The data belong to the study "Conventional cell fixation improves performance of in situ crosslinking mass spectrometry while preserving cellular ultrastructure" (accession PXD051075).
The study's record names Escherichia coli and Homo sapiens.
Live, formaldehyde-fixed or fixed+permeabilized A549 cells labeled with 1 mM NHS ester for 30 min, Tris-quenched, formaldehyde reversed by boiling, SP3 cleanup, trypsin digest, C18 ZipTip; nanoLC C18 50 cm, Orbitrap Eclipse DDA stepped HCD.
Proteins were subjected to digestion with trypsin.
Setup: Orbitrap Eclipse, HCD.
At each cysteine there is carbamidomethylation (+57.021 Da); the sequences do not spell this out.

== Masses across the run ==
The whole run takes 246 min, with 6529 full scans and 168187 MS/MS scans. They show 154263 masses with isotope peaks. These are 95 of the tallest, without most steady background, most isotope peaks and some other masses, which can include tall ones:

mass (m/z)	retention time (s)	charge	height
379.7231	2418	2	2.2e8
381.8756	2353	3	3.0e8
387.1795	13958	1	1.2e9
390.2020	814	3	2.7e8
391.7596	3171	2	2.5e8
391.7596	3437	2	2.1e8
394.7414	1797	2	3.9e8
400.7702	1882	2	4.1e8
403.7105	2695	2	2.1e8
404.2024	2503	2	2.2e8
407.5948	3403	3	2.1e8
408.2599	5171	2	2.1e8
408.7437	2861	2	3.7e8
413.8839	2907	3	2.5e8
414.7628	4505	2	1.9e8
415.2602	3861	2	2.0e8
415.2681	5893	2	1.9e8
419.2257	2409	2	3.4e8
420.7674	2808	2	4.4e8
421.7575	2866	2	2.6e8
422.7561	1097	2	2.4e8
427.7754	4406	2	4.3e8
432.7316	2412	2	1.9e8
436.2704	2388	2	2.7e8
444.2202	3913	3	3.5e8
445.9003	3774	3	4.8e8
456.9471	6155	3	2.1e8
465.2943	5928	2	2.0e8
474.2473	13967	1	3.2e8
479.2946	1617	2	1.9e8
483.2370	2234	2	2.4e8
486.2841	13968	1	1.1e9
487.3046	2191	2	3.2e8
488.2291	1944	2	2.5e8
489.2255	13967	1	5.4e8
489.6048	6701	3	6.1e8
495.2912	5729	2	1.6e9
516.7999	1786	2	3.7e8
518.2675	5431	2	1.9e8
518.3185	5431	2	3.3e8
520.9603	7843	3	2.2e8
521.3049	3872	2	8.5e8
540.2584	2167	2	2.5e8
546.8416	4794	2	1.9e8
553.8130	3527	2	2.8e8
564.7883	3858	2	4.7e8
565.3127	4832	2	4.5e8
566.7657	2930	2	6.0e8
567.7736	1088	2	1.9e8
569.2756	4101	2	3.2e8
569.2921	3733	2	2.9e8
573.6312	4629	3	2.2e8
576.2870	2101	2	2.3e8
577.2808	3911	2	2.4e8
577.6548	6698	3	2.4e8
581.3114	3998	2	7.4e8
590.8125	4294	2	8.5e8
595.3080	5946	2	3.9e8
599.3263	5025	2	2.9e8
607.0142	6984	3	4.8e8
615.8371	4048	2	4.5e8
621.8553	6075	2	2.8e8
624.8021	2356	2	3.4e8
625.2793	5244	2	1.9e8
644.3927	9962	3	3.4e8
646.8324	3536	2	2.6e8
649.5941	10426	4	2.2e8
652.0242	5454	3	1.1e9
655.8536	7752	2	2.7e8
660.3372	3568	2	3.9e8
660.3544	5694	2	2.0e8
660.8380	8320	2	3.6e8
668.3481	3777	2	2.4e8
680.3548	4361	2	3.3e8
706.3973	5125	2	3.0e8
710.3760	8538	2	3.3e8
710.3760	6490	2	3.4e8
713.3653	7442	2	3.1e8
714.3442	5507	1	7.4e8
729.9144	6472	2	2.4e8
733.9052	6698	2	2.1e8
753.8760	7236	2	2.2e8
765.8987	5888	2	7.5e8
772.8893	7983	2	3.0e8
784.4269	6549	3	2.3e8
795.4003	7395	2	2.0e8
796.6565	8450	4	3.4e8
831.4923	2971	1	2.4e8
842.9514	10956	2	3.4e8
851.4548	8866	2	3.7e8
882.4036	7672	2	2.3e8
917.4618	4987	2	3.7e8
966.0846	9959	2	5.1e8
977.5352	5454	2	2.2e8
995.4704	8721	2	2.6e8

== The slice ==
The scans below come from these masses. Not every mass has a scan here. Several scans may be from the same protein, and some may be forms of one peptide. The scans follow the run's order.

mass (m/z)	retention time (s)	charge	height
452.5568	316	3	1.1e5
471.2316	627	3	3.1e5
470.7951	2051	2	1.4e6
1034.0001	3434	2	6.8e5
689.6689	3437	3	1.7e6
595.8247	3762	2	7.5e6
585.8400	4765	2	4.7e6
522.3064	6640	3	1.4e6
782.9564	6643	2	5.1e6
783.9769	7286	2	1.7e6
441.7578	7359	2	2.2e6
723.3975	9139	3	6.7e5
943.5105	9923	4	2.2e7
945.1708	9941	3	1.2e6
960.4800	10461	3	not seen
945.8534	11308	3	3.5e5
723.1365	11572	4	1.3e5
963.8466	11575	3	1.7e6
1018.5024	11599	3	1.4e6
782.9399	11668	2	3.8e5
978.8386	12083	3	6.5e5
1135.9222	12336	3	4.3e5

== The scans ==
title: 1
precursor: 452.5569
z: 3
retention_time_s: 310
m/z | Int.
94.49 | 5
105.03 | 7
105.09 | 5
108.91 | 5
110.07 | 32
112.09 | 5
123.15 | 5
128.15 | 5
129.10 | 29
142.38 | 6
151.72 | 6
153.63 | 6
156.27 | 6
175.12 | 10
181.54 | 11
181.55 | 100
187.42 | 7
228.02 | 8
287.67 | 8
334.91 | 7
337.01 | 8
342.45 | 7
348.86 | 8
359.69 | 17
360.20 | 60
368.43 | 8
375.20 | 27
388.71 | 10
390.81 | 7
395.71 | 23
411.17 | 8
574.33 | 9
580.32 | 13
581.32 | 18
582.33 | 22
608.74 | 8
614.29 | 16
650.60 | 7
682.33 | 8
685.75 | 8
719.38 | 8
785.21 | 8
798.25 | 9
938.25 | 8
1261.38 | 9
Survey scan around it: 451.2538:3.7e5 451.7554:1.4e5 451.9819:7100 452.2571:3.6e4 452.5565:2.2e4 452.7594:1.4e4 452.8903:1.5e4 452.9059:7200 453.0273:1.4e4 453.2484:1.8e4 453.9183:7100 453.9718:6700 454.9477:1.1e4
Fragment matches: y1 +R 175.12 | y3 +AE 375.20 | y5 +AK 574.33 | y5^2 287.67 | y10^2 614.29 | Imm-H 110.07 | Imm-R-17 112.09
Hits:
- KHEEEEAKAER: good

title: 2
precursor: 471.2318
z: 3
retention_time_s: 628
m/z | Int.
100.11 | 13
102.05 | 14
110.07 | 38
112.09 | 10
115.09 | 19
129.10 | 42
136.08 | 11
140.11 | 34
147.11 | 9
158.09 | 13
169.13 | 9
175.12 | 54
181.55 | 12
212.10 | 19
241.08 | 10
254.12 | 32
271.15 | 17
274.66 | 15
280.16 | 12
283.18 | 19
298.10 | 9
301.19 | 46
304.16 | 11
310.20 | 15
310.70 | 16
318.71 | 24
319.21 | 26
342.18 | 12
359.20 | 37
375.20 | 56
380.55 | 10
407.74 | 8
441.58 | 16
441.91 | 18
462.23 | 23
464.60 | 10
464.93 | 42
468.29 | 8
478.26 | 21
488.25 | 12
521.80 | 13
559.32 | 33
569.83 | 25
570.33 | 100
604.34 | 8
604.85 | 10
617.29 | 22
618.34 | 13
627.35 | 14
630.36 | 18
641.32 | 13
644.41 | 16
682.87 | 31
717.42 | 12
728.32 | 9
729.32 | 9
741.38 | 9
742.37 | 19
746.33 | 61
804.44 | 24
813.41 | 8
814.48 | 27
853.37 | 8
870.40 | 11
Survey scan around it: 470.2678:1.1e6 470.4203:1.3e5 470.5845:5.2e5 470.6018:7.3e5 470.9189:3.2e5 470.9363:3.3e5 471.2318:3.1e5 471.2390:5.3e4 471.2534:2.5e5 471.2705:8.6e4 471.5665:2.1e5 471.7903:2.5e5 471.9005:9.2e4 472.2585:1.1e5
Relative to scan 1, the neutral mass is about 56.02 Da heavier. The peaks in common include scan 1's y1 and y3. Moved by the same mass: scan 1's y5 to 630.36.
Fragment matches: y1 +R 175.12 | y2 +E 304.16 | y3 +A 375.20 | y4 +K[+56.0262] 559.32 | y4^2 280.16 | y5 +A 630.36 | b7 853.37 | y1-17 158.09 | y6-18 741.38 | y6-17 742.37 | Imm-E 102.05 | Imm-H 110.07 | Imm-R-17 112.09
Hits:
- KHEEEEAK[+56.0262]AER: good

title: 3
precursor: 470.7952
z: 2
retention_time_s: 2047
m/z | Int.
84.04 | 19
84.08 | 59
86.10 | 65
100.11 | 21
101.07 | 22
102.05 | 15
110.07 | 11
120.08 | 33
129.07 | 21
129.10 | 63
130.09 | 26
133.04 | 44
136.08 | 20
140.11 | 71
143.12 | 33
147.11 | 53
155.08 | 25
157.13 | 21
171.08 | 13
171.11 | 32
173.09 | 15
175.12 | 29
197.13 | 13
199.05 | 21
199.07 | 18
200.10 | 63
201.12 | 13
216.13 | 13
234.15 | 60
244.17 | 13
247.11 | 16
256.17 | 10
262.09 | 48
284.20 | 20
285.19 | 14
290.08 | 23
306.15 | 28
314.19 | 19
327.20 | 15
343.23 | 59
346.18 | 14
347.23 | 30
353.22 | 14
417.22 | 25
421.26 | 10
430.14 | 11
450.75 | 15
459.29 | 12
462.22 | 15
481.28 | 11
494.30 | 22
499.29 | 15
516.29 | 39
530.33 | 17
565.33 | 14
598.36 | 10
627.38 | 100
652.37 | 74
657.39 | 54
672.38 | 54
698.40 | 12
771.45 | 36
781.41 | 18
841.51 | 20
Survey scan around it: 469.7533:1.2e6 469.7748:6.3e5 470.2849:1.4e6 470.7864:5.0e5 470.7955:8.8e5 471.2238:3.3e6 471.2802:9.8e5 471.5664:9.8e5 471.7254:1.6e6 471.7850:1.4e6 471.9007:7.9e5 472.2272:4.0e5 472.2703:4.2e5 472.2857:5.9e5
Fragment matches: y1 +K 147.11 | y3 +PV 343.23 | y8 841.51 | y8^2 421.26 | b5 499.29 | b6 +V 598.36 | y1-18 129.10 | y1-17 130.09 | b5-18 481.28 | Imm-Q-17 84.04 | Imm-K-17 84.08 | Imm-Q 101.07
Hits:
- VQTAVVPVK: good
Likely co-fragmented peptide: AVVGVVAGGGR/2 at m/z 471.28, with b2 171.11 | y1 175.12 | b4 327.20 | y4 346.18 | y5 417.22 | y6 516.29 | y8 672.38 | y9 771.45

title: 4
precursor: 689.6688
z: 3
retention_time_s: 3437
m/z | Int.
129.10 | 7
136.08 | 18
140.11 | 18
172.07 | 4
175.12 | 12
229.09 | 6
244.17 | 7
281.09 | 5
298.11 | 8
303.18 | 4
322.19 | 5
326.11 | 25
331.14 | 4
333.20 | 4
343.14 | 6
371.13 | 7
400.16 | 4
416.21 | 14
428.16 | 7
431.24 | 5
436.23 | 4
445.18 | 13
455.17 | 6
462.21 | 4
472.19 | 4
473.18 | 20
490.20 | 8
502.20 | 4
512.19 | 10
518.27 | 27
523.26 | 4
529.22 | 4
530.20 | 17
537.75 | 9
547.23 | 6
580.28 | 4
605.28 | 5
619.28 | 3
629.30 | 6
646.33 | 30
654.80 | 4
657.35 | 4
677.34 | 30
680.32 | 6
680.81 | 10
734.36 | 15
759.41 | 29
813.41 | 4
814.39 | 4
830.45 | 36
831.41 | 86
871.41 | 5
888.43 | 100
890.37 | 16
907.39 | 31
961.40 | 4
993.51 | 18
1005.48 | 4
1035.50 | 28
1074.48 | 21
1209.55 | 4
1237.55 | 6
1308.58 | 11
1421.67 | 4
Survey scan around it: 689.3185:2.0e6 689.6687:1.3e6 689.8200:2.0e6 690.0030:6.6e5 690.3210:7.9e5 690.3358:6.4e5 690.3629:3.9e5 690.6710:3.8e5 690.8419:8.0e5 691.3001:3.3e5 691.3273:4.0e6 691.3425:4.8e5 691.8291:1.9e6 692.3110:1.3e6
Fragment matches: y1 +R 175.12 | y2 +Q 303.18 | y3 +Q 431.24 | y4 +S 518.27 | y5 +Q 646.33 | y6 +L 759.41 | y7 +A 830.45 | y8 +Y 993.51 | b7 890.37 | b8 +K[+56.0262] 1074.48 | b8^2 537.75 | b9 +Y 1237.55 | b9^2 619.28 | b10 +A 1308.58 | b10^2 654.80 | b11 +L 1421.67 | y5-17 629.30 | y7-17 813.41 | a9 1209.55 | Imm-Y 136.08
Hits:
- ISREECDK[+56.0262]YALQSQQR: good

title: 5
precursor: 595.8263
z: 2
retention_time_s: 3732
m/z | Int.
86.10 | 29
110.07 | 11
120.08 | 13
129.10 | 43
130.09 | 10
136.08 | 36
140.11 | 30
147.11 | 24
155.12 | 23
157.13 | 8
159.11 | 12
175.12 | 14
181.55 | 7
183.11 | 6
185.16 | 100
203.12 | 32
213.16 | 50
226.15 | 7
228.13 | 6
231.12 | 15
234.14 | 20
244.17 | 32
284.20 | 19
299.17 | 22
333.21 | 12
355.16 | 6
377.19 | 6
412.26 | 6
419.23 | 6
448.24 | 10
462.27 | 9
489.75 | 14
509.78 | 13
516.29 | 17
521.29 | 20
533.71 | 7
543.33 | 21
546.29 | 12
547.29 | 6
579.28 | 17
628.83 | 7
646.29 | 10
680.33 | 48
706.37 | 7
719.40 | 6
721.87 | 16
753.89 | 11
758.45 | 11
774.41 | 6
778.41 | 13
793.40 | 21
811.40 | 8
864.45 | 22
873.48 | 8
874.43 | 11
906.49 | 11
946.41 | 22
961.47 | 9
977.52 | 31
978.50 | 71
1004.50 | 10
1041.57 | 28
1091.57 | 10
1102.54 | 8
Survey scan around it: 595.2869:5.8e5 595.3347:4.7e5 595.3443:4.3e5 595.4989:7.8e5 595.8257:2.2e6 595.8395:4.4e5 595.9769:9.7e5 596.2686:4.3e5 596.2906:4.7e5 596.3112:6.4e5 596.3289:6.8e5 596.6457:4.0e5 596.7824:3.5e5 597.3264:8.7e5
Fragment matches: y1 +K 147.11 | y2 +S 234.14 | y3 +V 333.21 | y4 +D 448.24 | y5 +M 579.28 | y6 +T 680.33 | y7 +K[+56.0262] 864.45 | y8 +N 978.50 | y8^2 489.75 | y9 +L 1091.57 | y9^2 546.29 | b2 +VL 213.16 | y1-18 129.10 | y1-17 130.09 | y8-17 961.47 | a2 185.16 | int LNK[+56.0262] 412.26 | Imm-L/I 86.10
Hits:
- VLNK[+56.0262]TMDVSK: good

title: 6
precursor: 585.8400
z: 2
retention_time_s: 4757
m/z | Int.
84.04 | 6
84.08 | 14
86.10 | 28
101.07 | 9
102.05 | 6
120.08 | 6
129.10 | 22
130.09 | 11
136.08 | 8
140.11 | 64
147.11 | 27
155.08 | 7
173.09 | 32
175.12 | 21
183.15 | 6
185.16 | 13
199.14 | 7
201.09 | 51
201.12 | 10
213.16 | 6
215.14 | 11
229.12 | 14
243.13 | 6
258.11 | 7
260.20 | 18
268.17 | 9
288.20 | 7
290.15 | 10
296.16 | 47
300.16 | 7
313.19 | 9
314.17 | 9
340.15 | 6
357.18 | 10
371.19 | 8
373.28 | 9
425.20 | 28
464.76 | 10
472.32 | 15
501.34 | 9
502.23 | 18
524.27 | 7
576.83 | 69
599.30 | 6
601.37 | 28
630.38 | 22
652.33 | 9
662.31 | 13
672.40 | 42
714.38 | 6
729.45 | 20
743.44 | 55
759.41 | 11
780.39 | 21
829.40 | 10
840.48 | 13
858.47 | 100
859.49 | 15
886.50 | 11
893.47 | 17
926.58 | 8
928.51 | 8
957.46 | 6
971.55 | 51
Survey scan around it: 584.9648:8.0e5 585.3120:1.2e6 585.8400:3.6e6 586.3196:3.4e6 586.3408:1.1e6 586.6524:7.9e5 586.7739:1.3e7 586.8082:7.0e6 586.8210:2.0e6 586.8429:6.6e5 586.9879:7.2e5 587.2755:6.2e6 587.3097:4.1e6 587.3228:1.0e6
Fragment matches: y1 +K 147.11 | y2 +I 260.20 | y3 +L 373.28 | y4 +Q 501.34 | y5 +E 630.38 | y6 +V 729.45 | b2 +QK[+56.0262] 313.19 | y1-18 129.10 | y1-17 130.09 | y7-18 840.48 | b2-17 296.16 | b3-17 425.20 | b4-17 524.27 | b5-18 652.33 | b6-18 780.39 | b7-18 893.47 | a1 101.07 | precursor-18^2 576.83 | int VEQ 357.18 | int EQL 371.19 | Imm-E-18 84.04 | Imm-K-17 84.08 | Imm-L/I 86.10 | Imm-E 102.05
Hits:
- QK[+56.0262]EVEQLIK: good

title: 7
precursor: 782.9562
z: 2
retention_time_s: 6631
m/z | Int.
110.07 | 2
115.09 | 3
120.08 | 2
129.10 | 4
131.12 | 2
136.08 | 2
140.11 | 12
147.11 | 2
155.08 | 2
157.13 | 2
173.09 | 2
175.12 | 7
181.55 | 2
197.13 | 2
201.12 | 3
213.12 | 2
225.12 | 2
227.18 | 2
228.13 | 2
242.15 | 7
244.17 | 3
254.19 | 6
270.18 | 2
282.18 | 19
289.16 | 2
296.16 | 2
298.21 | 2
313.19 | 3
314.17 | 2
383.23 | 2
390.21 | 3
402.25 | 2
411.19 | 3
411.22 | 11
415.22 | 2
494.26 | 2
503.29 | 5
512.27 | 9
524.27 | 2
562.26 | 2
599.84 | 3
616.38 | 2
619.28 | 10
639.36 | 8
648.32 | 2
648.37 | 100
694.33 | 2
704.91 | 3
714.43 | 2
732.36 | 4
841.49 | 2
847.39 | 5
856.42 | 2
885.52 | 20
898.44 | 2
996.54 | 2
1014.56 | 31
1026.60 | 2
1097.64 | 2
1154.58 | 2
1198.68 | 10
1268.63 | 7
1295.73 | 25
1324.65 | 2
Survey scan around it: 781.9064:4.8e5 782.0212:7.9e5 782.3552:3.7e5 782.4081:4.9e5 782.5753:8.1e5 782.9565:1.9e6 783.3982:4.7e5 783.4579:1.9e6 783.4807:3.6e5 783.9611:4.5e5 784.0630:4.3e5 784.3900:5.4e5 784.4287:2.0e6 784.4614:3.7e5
Fragment matches: y1 +R 175.12 | y2 +N 289.16 | y3 +I 402.25 | y4 +T 503.29 | y5 +L 616.38 | y8 +TPA 885.52 | y9 +E 1014.56 | y10 +K[+56.0262] 1198.68 | y10^2 599.84 | y11 +P 1295.73 | y11^2 648.37 | y12^2 +I 704.91 | b3 +VGI 270.18 | y9-18 996.54 | y11-18^2 639.36 | a2 129.10 | int IN 228.13 | int PK[+56.0262]-28 254.19 | int PK[+56.0262] 282.18 | int K[+56.0262]E-18 296.16 | int K[+56.0262]E 314.17 | int TPAL 383.23 | int PK[+56.0262]E 411.22 | int K[+56.0262]ET 415.22 | int PK[+56.0262]ET 512.27
Hits:
- VGIPK[+56.0262]ETPALTINR: good

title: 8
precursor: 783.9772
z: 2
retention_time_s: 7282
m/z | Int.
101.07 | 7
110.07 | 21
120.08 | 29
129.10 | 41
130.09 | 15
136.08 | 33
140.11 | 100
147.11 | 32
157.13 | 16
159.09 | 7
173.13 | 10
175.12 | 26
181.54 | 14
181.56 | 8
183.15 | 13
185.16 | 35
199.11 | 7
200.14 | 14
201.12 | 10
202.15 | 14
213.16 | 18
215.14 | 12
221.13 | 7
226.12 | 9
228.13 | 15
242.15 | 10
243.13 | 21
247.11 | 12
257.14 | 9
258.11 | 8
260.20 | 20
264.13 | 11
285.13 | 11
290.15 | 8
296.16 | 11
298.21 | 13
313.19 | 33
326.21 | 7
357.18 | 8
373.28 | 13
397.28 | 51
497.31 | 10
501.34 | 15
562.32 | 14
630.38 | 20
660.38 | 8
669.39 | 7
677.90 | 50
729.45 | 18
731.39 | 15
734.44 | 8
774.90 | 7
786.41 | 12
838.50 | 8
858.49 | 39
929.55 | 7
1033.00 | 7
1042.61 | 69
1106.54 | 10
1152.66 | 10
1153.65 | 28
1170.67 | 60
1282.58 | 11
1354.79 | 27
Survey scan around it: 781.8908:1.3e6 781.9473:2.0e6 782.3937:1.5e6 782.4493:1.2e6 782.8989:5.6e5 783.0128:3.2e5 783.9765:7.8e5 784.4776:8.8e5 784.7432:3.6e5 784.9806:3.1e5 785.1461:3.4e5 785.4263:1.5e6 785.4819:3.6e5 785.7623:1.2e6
Against scan 6, the neutral mass is about 396.27 Da heavier. Recurring here: that scan's y1, y2, y3, y4, y5 and y6.
Fragment matches: y1 +K 147.11 | y2 +I 260.20 | y3 +L 373.28 | y4 +Q 501.34 | y5 +E 630.38 | y6 +V 729.45 | y7 +E 858.49 | y8 +K[+56.0262] 1042.61 | y9 +Q 1170.67 | y10 +K[+56.0262] 1354.79 | y10^2 677.90 | y11^2 +L 734.44 | b2 +VL 213.16 | b3 +K[+56.0262] 397.28 | b6 +QK[+56.0262]E 838.50 | y1-18 129.10 | y1-17 130.09 | y9-18 1152.66 | y9-17 1153.65 | y10-17^2 669.39 | a2 185.16 | int QL 242.15 | int EQ 258.11 | int LK[+56.0262] 298.21 | int K[+56.0262]Q 313.19 | int VEQ 357.18 | int K[+56.0262]QK[+56.0262] 497.31 | Imm-Q 101.07
Hits:
- VLK[+56.0262]QK[+56.0262]EVEQLIK: good

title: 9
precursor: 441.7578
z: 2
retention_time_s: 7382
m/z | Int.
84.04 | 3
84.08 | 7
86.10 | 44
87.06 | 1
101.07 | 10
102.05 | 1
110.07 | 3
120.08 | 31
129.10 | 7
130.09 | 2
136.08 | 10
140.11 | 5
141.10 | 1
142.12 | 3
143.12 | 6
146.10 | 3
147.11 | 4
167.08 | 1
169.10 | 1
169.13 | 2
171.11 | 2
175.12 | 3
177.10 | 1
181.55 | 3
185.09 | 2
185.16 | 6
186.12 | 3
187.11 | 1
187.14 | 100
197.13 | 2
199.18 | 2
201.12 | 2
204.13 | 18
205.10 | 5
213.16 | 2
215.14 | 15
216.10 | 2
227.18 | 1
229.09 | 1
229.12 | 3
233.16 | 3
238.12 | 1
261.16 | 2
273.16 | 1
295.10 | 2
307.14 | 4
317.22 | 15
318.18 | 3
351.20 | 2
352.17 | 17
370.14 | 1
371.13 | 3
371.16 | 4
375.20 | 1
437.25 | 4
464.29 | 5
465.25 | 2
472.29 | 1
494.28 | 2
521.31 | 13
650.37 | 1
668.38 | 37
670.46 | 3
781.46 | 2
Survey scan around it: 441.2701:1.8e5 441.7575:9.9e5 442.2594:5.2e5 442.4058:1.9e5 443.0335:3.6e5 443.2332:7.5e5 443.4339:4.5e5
Fragment matches: y1 +K 147.11 | y2 +G 204.13 | y3 +L 317.22 | y4 +F 464.29 | y5 +G 521.31 | y5^2 261.16 | y6 +F 668.38 | y7 +L 781.46 | b2 +TL 215.14 | y1-18 129.10 | y1-17 130.09 | y2-18 186.12 | y2-17 187.11 | b2-18 197.13 | a2 187.14 | int LG-28 143.12 | int LG 171.11 | int FG-28 177.10 | int FG 205.10 | int LFG 318.18 | int FGF 352.17 | int GFLG 375.20 | int LFGF 465.25 | Imm-K-17 84.08 | Imm-L/I 86.10 | Imm-F 120.08
Hits:
- TLFGFLGK: firm

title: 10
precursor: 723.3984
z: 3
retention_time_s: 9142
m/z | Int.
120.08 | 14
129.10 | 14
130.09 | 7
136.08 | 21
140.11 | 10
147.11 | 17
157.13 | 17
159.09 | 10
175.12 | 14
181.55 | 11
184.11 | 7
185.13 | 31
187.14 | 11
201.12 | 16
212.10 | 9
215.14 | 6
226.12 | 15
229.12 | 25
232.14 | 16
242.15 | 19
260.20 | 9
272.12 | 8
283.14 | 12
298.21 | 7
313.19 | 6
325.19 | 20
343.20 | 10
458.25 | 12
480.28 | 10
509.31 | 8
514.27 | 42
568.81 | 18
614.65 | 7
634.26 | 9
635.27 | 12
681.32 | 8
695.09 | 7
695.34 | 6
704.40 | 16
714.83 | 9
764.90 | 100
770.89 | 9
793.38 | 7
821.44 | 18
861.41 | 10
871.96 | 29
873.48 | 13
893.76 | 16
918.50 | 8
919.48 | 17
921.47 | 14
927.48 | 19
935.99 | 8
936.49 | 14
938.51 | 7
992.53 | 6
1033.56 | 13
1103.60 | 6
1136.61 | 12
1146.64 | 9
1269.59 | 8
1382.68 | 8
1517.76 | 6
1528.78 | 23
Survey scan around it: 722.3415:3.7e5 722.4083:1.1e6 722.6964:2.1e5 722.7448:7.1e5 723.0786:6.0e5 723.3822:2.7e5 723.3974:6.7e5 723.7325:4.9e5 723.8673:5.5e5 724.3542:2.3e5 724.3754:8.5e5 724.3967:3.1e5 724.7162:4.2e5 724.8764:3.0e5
Fragment matches: y1 +K 147.11 | y2 +L 260.20 | y3^2 +L 187.14 | y8^2 480.28 | y13 1528.78 | y13^2 764.90 | y14^2 +I 821.44 | y15^2 +T 871.96 | y16^2 +Q 935.99 | y17^2 +L 992.53 | b2 +LA 185.13 | b3 +L 298.21 | y1-18 129.10 | y1-17 130.09 | y16-17^2 927.48 | b5-18 509.31 | a2 157.13 | int ALQ 313.19 | int LQT-18 325.19 | int LQT 343.20 | y16^2 M+1 936.49
Hits:
- LALQTIPEDLDLRDDSLLK: firm

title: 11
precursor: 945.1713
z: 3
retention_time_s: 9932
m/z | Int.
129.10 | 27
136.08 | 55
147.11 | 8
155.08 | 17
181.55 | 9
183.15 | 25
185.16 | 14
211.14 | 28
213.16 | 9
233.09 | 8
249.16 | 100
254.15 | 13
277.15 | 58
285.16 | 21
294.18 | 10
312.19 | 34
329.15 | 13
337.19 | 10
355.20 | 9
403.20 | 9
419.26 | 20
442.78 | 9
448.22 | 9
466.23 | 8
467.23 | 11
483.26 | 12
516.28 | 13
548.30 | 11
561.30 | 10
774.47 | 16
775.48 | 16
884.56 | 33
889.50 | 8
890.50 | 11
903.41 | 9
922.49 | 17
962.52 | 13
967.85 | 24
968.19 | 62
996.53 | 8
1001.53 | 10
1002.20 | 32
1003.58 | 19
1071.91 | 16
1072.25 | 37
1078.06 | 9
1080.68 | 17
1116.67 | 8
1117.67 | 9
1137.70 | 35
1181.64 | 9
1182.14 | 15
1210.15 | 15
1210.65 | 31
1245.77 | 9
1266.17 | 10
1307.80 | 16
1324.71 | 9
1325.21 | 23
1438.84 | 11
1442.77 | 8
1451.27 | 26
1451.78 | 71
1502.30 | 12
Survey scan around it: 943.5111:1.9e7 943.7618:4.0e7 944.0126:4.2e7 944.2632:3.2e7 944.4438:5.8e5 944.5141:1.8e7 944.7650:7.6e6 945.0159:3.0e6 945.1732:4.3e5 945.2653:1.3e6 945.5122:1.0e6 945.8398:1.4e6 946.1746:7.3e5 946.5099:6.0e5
Fragment matches: y1 +K 147.11 | y9 884.56 | y9^2 442.78 | y11 +PV 1080.68 | y12 +G 1137.70 | y14 +GI 1307.80 | y15 +M 1438.84 | y22^2 1078.06 | b2 +IV 213.16 | y1-18 129.10 | a2 185.16 | Imm-Y 136.08
Hits:
- IVGYFVSGCDPSIMGIGPVPAISGALKK: good

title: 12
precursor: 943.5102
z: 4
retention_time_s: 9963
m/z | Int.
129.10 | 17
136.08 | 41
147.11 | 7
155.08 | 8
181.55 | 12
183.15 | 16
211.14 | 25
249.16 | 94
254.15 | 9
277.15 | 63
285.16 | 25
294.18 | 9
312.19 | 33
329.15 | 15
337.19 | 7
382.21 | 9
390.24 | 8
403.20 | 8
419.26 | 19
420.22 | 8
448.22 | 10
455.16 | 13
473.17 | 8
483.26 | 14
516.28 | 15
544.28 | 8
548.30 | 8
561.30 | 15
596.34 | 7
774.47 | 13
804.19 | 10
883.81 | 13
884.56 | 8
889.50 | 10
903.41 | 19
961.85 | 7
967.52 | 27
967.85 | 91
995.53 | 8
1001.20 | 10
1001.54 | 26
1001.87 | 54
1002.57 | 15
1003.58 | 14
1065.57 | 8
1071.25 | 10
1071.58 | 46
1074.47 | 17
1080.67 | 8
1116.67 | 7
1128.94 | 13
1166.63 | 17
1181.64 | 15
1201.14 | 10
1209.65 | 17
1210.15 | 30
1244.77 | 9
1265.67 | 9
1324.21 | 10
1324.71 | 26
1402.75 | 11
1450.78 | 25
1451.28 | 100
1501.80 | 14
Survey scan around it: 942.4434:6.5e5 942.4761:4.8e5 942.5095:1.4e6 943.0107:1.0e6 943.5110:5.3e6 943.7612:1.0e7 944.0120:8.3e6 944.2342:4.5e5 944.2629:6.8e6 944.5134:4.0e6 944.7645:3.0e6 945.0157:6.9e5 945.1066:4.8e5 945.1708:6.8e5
Fragment matches: y1 +K 147.11 | y9 884.56 | y11 +PV 1080.67 | y24^2 1201.14 | y1-18 129.10 | Imm-Y 136.08
Hits:
- HNFTPLARIVGYFVSGCDPSIMGIGPVPAISGALKK selected as M+1: speculative

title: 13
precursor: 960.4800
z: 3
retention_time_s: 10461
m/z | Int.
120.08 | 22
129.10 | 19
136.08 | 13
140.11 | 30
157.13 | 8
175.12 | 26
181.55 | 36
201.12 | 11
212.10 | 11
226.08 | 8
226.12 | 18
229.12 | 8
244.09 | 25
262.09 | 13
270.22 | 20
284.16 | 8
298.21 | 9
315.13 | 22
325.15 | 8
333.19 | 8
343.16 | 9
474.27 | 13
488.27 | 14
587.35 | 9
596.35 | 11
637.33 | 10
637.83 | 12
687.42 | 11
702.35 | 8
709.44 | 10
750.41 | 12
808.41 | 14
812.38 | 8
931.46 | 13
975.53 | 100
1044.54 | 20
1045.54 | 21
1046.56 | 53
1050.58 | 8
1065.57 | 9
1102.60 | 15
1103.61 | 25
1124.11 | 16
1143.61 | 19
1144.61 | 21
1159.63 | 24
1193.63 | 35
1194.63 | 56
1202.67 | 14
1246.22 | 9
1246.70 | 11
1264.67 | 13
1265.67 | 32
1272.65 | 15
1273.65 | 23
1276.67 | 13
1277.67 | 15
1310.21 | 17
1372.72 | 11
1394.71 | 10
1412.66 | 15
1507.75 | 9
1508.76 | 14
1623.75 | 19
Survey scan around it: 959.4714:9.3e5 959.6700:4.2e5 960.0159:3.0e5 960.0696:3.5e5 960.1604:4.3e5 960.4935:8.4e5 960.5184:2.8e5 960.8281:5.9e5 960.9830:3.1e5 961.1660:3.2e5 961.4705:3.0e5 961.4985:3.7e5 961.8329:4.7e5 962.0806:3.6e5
Fragment matches: y1 +R 175.12 | y4 +AVE 474.27 | y5 +L 587.35 | y6 +Y 750.41 | y8 +PQ 975.53 | y8^2 488.27 | y9 +A 1046.56 | y10 +F 1193.63 | y11 +A 1264.67 | y13 +NE 1507.75 | b9 1045.54 | b10 +V 1144.61 | b11 +E 1273.65 | b11^2 637.33 | b12 +V 1372.72 | b14^2 +NE 808.41 | int NEA 315.13 | int EVN-18 325.15 | int EVN 343.16 | Imm-F 120.08 | Imm-Y 136.08 | b11^2 M+1 637.83 | y13 M+1 1508.76
Hits:
- GLSLK[+56.0262]DM[+15.9949]DLVEVNEAFAPQYLAVER: good

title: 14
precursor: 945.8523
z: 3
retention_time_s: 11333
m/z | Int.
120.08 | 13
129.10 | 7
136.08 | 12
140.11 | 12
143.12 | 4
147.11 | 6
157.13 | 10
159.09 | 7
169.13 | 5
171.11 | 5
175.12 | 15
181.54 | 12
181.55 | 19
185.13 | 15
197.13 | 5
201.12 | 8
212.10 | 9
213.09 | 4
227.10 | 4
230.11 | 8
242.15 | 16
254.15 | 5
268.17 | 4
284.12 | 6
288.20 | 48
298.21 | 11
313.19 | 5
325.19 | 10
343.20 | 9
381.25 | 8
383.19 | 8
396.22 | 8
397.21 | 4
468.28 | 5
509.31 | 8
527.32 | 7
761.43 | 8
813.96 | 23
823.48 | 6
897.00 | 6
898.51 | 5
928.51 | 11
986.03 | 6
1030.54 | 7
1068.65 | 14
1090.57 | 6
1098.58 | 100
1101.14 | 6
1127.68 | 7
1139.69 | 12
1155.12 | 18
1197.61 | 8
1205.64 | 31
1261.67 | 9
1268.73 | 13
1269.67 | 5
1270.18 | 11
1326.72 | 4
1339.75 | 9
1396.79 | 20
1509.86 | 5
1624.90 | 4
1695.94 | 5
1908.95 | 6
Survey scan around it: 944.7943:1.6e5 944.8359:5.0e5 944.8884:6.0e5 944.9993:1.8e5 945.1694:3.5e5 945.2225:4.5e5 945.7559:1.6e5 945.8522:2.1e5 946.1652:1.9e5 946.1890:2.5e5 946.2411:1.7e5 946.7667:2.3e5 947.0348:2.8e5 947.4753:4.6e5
Fragment matches: y1 +R 175.12 | y2 +I 288.20 | y9 1127.68 | y13^2 813.96 | y18^2 1098.58 | y19^2 +I 1155.12 | y20^2 +T 1205.64 | y21^2 +Q 1269.67 | b2 +LA 185.13 | b3 +L 298.21 | b5 +QT 527.32 | b5-18 509.31 | a2 157.13 | int SL 201.12 | int QT-18 212.10 | int PE 227.10 | int QT 230.11 | int LQ 242.15 | int ALQ 313.19 | int LQT-18 325.19 | int LQT 343.20 | y21^2 M+1 1270.18
Hits:
- LALQTIPEDLDLRDDSLLK[+56.0262]NLDIR: speculative

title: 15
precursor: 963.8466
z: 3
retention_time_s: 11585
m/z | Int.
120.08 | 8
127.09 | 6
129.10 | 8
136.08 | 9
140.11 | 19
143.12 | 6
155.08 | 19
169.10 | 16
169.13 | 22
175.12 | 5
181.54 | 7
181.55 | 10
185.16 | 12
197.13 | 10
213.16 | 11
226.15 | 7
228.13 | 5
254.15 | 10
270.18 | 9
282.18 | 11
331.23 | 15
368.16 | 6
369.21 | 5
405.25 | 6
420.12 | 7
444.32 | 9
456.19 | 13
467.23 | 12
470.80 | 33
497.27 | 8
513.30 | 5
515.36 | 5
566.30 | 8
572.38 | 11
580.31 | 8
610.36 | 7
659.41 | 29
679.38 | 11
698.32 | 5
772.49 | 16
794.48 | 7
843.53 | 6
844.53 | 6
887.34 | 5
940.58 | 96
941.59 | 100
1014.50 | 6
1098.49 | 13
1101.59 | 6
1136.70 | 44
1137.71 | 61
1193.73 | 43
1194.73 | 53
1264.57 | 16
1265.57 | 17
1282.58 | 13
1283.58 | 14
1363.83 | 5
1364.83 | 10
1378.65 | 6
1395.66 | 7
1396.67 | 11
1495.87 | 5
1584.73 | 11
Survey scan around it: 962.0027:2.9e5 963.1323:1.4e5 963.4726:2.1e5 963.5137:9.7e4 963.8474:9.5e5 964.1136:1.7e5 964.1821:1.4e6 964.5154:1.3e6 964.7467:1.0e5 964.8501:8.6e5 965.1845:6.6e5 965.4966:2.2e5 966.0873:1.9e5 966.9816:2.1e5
Compared with scan 11, this peptide measures about 56.03 Da heavier. Shared peaks include that scan's b2. Shifted by that mass, divided by the ion's charge: that scan's y9 to 940.58, y9^2 to 470.80, y11 to 1136.70, y12 to 1193.73, y14 to 1363.83.
Fragment matches: y2 +K[+56.0262]K 331.23 | y3 +L 444.32 | y4 +A 515.36 | y5 +G 572.38 | y6 +S 659.41 | y7 +I 772.49 | y8 +A 843.53 | y9 +P 940.58 | y9^2 470.80 | y11 +PV 1136.70 | y12 +G 1193.73 | y14 +GI 1363.83 | b2 +IV 213.16 | b3 +G 270.18 | b5 +YF 580.31 | b6 +V 679.38 | b10 1098.49 | b12 +PS 1282.58 | b13 +I 1395.66 | y1-18 129.10 | b12-18 1264.57 | a2 185.16 | int GP-28 127.09 | int GP 155.08 | int PA 169.10 | int PV-28 169.13 | int PV 197.13 | int GIG 228.13 | int GPV 254.15 | int PAI 282.18 | int GYF 368.16 | int PAIS 369.21 | int SGCD 420.12 | int VGYF 467.23 | int PAISGA 497.27 | Imm-F 120.08 | Imm-Y 136.08 | y8 M+1 844.53 | y9 M+1 941.59 | y11 M+1 1137.71 | y12 M+1 1194.73 | b12-18 M+1 1265.57 | b12 M+1 1283.58 | b13 M+1 1396.67
Hits:
- IVGYFVSGCDPSIMGIGPVPAISGALK[+56.0262]K: good

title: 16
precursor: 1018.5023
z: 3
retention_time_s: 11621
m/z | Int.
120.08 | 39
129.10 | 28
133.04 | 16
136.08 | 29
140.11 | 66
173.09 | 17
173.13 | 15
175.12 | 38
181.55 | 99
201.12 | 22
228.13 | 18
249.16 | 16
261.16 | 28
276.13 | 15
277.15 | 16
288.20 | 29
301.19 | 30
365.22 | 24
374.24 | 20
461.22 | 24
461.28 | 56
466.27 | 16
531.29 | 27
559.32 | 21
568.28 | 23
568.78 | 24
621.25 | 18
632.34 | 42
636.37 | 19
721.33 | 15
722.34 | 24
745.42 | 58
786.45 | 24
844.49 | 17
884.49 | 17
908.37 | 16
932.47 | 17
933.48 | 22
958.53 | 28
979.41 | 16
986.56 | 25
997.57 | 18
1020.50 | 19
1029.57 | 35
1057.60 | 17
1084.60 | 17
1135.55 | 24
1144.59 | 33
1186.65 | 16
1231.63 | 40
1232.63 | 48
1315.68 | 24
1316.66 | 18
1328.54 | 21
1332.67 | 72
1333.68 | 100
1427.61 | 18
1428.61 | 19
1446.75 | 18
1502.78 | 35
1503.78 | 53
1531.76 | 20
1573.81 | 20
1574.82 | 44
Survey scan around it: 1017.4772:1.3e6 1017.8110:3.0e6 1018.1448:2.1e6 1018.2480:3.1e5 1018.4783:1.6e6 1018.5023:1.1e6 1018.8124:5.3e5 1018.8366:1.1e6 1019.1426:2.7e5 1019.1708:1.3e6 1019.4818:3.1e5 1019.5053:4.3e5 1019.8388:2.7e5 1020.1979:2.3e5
Fragment matches: y1 +R 175.12 | y2 +L 288.20 | y4 +NE 531.29 | y5 +T 632.34 | y6 +L 745.42 | y7 +V 844.49 | y8 +N 958.53 | y9 +A 1029.57 | y10 +D 1144.59 | y11 +S 1231.63 | y12 +T 1332.67 | y14 +GI 1502.78 | y15 +A 1573.81 | b2 +IY 277.15 | b3 +K[+56.0262] 461.28 | b7 932.47 | a2 249.16 | int VAG 228.13 | Imm-C(cam) 133.04 | Imm-Y 136.08 | y11 M+1 1232.63 | y12 M+1 1333.68 | y14 M+1 1503.78
Hits:
- IYK[+56.0262]LNEDMACSVAGITSDANVLTNELR: good

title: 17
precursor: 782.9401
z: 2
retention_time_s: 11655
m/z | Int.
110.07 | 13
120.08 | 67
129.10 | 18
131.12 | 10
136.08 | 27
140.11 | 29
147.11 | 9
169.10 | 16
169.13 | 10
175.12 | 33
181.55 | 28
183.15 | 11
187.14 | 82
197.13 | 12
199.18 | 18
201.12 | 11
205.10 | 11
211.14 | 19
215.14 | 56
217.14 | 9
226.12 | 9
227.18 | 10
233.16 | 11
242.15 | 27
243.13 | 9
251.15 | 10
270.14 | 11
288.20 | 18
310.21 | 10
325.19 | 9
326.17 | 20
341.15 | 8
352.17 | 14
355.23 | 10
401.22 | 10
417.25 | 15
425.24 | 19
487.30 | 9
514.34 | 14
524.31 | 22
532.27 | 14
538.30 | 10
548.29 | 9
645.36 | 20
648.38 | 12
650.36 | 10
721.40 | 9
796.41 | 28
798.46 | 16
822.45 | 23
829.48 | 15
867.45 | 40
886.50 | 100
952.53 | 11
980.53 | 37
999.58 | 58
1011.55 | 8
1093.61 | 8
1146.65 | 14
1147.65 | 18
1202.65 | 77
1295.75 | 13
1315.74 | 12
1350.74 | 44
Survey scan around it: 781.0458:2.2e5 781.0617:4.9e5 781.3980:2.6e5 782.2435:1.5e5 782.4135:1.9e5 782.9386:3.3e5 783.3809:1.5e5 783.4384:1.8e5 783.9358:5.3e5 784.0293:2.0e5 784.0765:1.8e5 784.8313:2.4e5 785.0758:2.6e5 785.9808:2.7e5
Relative to scan 9, the neutral mass is about 682.36 Da heavier. The peaks in common include that scan's b2. Shifted by that mass: scan 9's y1 to 829.48 (y6 here), y2 to 886.50 (y7 here), y3 to 999.58 (y8 here), y4 to 1146.65 (y9 here), y6 to 1350.74 (y11 here).
Fragment matches: y1 +R 175.12 | y2 +L 288.20 | y3 +E 417.25 | y4 +D 532.27 | y5 +I 645.36 | y6 +K[+56.0262] 829.48 | y7 +G 886.50 | y8 +L 999.58 | y9 +F 1146.65 | y11 +FG 1350.74 | b2 +TL 215.14 | b2-18 197.13 | b4-18 401.22 | b5-18 548.29 | a2 187.14 | int FG 205.10 | int GK[+56.0262] 242.15 | int EL 243.13 | int FGF 352.17 | int LGK[+56.0262] 355.23 | Imm-F 120.08 | y9 M+1 1147.65
Hits:
- TLFGFLGK[+56.0262]IDELR: good

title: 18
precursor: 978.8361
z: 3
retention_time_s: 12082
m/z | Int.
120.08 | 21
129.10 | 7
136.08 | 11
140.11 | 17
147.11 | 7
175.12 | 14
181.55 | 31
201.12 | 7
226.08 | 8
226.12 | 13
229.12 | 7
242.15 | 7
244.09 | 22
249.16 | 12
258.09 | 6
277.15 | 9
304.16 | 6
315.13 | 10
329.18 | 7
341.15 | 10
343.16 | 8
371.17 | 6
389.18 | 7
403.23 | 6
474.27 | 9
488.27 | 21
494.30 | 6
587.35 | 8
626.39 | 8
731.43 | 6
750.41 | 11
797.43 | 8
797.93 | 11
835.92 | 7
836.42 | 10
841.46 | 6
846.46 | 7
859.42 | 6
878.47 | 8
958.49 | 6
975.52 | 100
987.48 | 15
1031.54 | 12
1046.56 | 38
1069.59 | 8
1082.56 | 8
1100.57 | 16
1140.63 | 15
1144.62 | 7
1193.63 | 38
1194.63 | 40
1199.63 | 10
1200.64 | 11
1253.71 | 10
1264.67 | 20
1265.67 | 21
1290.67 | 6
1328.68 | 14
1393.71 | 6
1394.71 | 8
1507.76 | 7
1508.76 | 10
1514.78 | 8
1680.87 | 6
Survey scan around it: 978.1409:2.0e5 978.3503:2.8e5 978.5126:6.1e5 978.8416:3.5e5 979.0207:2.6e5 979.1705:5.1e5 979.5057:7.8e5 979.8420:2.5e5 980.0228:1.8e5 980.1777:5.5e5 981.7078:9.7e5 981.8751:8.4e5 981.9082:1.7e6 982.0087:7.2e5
Relative to scan 13, this peptide measures about 55.07 Da heavier. Recurring here: scan 13's y5, y6, y8, y8^2, y9, y10, y11 and y13.
Fragment matches: y1 +R 175.12 | y2 +E 304.16 | y3 +V 403.23 | y4 +A 474.27 | y5 +L 587.35 | y6 +Y 750.41 | y7 +Q 878.47 | y8 +P 975.52 | y8^2 488.27 | y9 +A 1046.56 | y10 +F 1193.63 | y11 +A 1264.67 | y12 +E 1393.71 | y13 +N 1507.76 | b3 +AGL 242.15 | b4 +S 329.18 | b6 +LK[+56.0262] 626.39 | b9 +DMD 987.48 | b10 +L 1100.57 | b11 +V 1199.63 | b12 +E 1328.68 | b15^2 +VNE 835.92 | y8-17 958.49 | y24-18^2 1394.71 | b10-18 1082.56 | int LS 201.12 | int NE-18 226.08 | int PQ 226.12 | int DL 229.12 | int NE 244.09 | int YL-28 249.16 | int YL 277.15 | int NEA 315.13 | int EVN 343.16 | int PQY 389.18 | Imm-F 120.08 | Imm-Y 136.08 | b15^2 M+1 836.42 | y10 M+1 1194.63 | b11 M+1 1200.64 | y11 M+1 1265.67 | y13 M+1 1508.76
Hits:
- AGLSLK[+56.0262]DMDLVEVNEAFAPQYLAVER: good

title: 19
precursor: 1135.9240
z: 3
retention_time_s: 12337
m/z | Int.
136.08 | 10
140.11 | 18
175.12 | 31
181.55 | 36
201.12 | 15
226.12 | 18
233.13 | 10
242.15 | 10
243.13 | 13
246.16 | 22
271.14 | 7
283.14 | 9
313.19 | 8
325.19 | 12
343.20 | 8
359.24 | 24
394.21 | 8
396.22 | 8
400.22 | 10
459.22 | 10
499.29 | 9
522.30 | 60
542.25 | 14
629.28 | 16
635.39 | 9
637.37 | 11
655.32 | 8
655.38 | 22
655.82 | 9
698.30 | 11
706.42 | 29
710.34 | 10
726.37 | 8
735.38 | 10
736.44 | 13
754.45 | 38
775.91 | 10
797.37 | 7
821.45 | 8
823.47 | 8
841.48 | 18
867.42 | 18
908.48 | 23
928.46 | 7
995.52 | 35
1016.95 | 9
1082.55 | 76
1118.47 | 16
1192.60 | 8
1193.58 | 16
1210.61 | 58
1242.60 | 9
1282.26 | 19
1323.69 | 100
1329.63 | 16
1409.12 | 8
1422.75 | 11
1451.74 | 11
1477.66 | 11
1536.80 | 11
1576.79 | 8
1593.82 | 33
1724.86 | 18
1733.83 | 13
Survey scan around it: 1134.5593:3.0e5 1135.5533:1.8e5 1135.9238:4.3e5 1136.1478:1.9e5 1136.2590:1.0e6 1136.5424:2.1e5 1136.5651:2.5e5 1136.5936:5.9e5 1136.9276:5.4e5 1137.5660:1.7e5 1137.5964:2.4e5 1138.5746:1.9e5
Fragment matches: y1 +R 175.12 | y2 +A 246.16 | y3 +L 359.24 | y4 +Y 522.30 | y5 +I 635.39 | y6 +A 706.42 | y7 +D 821.45 | y8 +S 908.48 | y9 +S 995.52 | y10 +S 1082.55 | y11 +Q 1210.61 | y12 +L 1323.69 | y13 +V 1422.75 | y14 +N 1536.80 | y15 +G 1593.82 | y16 +M 1724.86 | b4 343.20 | b7 +AGK[+56.0262] 655.38 | b8 +V 754.45 | b9 +S 841.48 | b15^2 735.38 | y11-18 1192.60 | y11-17 1193.58 | y15-17 1576.79 | b4-18 325.19 | b5-18 396.22 | b7-18 637.37 | b8-18 736.44 | b9-18 823.47 | b15-18 1451.74 | b15-18^2 726.37 | b16-18^2 775.91 | int LS 201.12 | int GK[+56.0262] 242.15 | int GNV 271.14 | int AGK[+56.0262] 313.19 | int SAGK[+56.0262] 400.22 | int PETVD 542.25 | int PETVDS 629.28 | Imm-Y 136.08
Hits:
- AALSAGK[+56.0262]VSPETVDSVIMGNVLQSSSDAIYLAR: good

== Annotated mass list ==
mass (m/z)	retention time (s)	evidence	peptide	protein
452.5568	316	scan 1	KHEEEEAKAER	PSMA4
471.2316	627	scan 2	KHEEEEAK[+56.0262]AER	PSMA4
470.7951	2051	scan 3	VQTAVVPVK	PPP1R8
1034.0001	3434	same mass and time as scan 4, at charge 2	ISREECDK[+56.0262]YALQSQQR	ACAA2
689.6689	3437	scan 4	ISREECDK[+56.0262]YALQSQQR	ACAA2
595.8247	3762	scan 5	VLNK[+56.0262]TMDVSK	PSMA4
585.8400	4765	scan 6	QK[+56.0262]EVEQLIK	PSMA4
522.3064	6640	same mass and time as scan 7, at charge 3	VGIPK[+56.0262]ETPALTINR	ACAA2
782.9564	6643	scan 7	VGIPK[+56.0262]ETPALTINR	ACAA2
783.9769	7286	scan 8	VLK[+56.0262]QK[+56.0262]EVEQLIK	PSMA4
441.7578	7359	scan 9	TLFGFLGK	SRSF11
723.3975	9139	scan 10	LALQTIPEDLDLRDDSLLK	PAPOLA (or a close relative)
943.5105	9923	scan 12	HNFTPLARIVGYFVSGCDPSIMGIGPVPAISGALKK selected as M+1 (only a guess)	ACAA2, if the peptide is right
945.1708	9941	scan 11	IVGYFVSGCDPSIMGIGPVPAISGALKK	ACAA2
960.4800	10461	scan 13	GLSLK[+56.0262]DM[+15.9949]DLVEVNEAFAPQYLAVER	ACAA2
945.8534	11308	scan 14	LALQTIPEDLDLRDDSLLK[+56.0262]NLDIR (only a guess)	PAPOLA (or a close relative), if the peptide is right
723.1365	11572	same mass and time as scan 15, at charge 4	IVGYFVSGCDPSIMGIGPVPAISGALK[+56.0262]K	ACAA2
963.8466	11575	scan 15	IVGYFVSGCDPSIMGIGPVPAISGALK[+56.0262]K	ACAA2
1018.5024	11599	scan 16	IYK[+56.0262]LNEDMACSVAGITSDANVLTNELR	PSMA4
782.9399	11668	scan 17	TLFGFLGK[+56.0262]IDELR	SRSF11
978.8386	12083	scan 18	AGLSLK[+56.0262]DMDLVEVNEAFAPQYLAVER	ACAA2
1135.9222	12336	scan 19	AALSAGK[+56.0262]VSPETVDSVIMGNVLQSSSDAIYLAR	ACAA2

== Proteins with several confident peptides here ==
- Scans 1, 2, 5, 6, 8 and 16: 5 peptides of Proteasome subunit alpha type-4 (PSMA4, P25789). These scans cover residues 65-91, 196-205 and 227-249 of its 261 residues.
- Scans 4, 7, 11, 13, 15, 18 and 19: 6 peptides of 3-ketoacyl-CoA thiolase, mitochondrial (ACAA2, P42765). These scans cover residues 39-71, 77-90, 174-189 and 279-332 of its 397 residues. Scan 12 may belong here too.
- Scans 9 and 17: 2 peptides of Serine/arginine-rich splicing factor 11 (SRSF11, Q05519). These scans cover residues 51-63 of its 484 residues.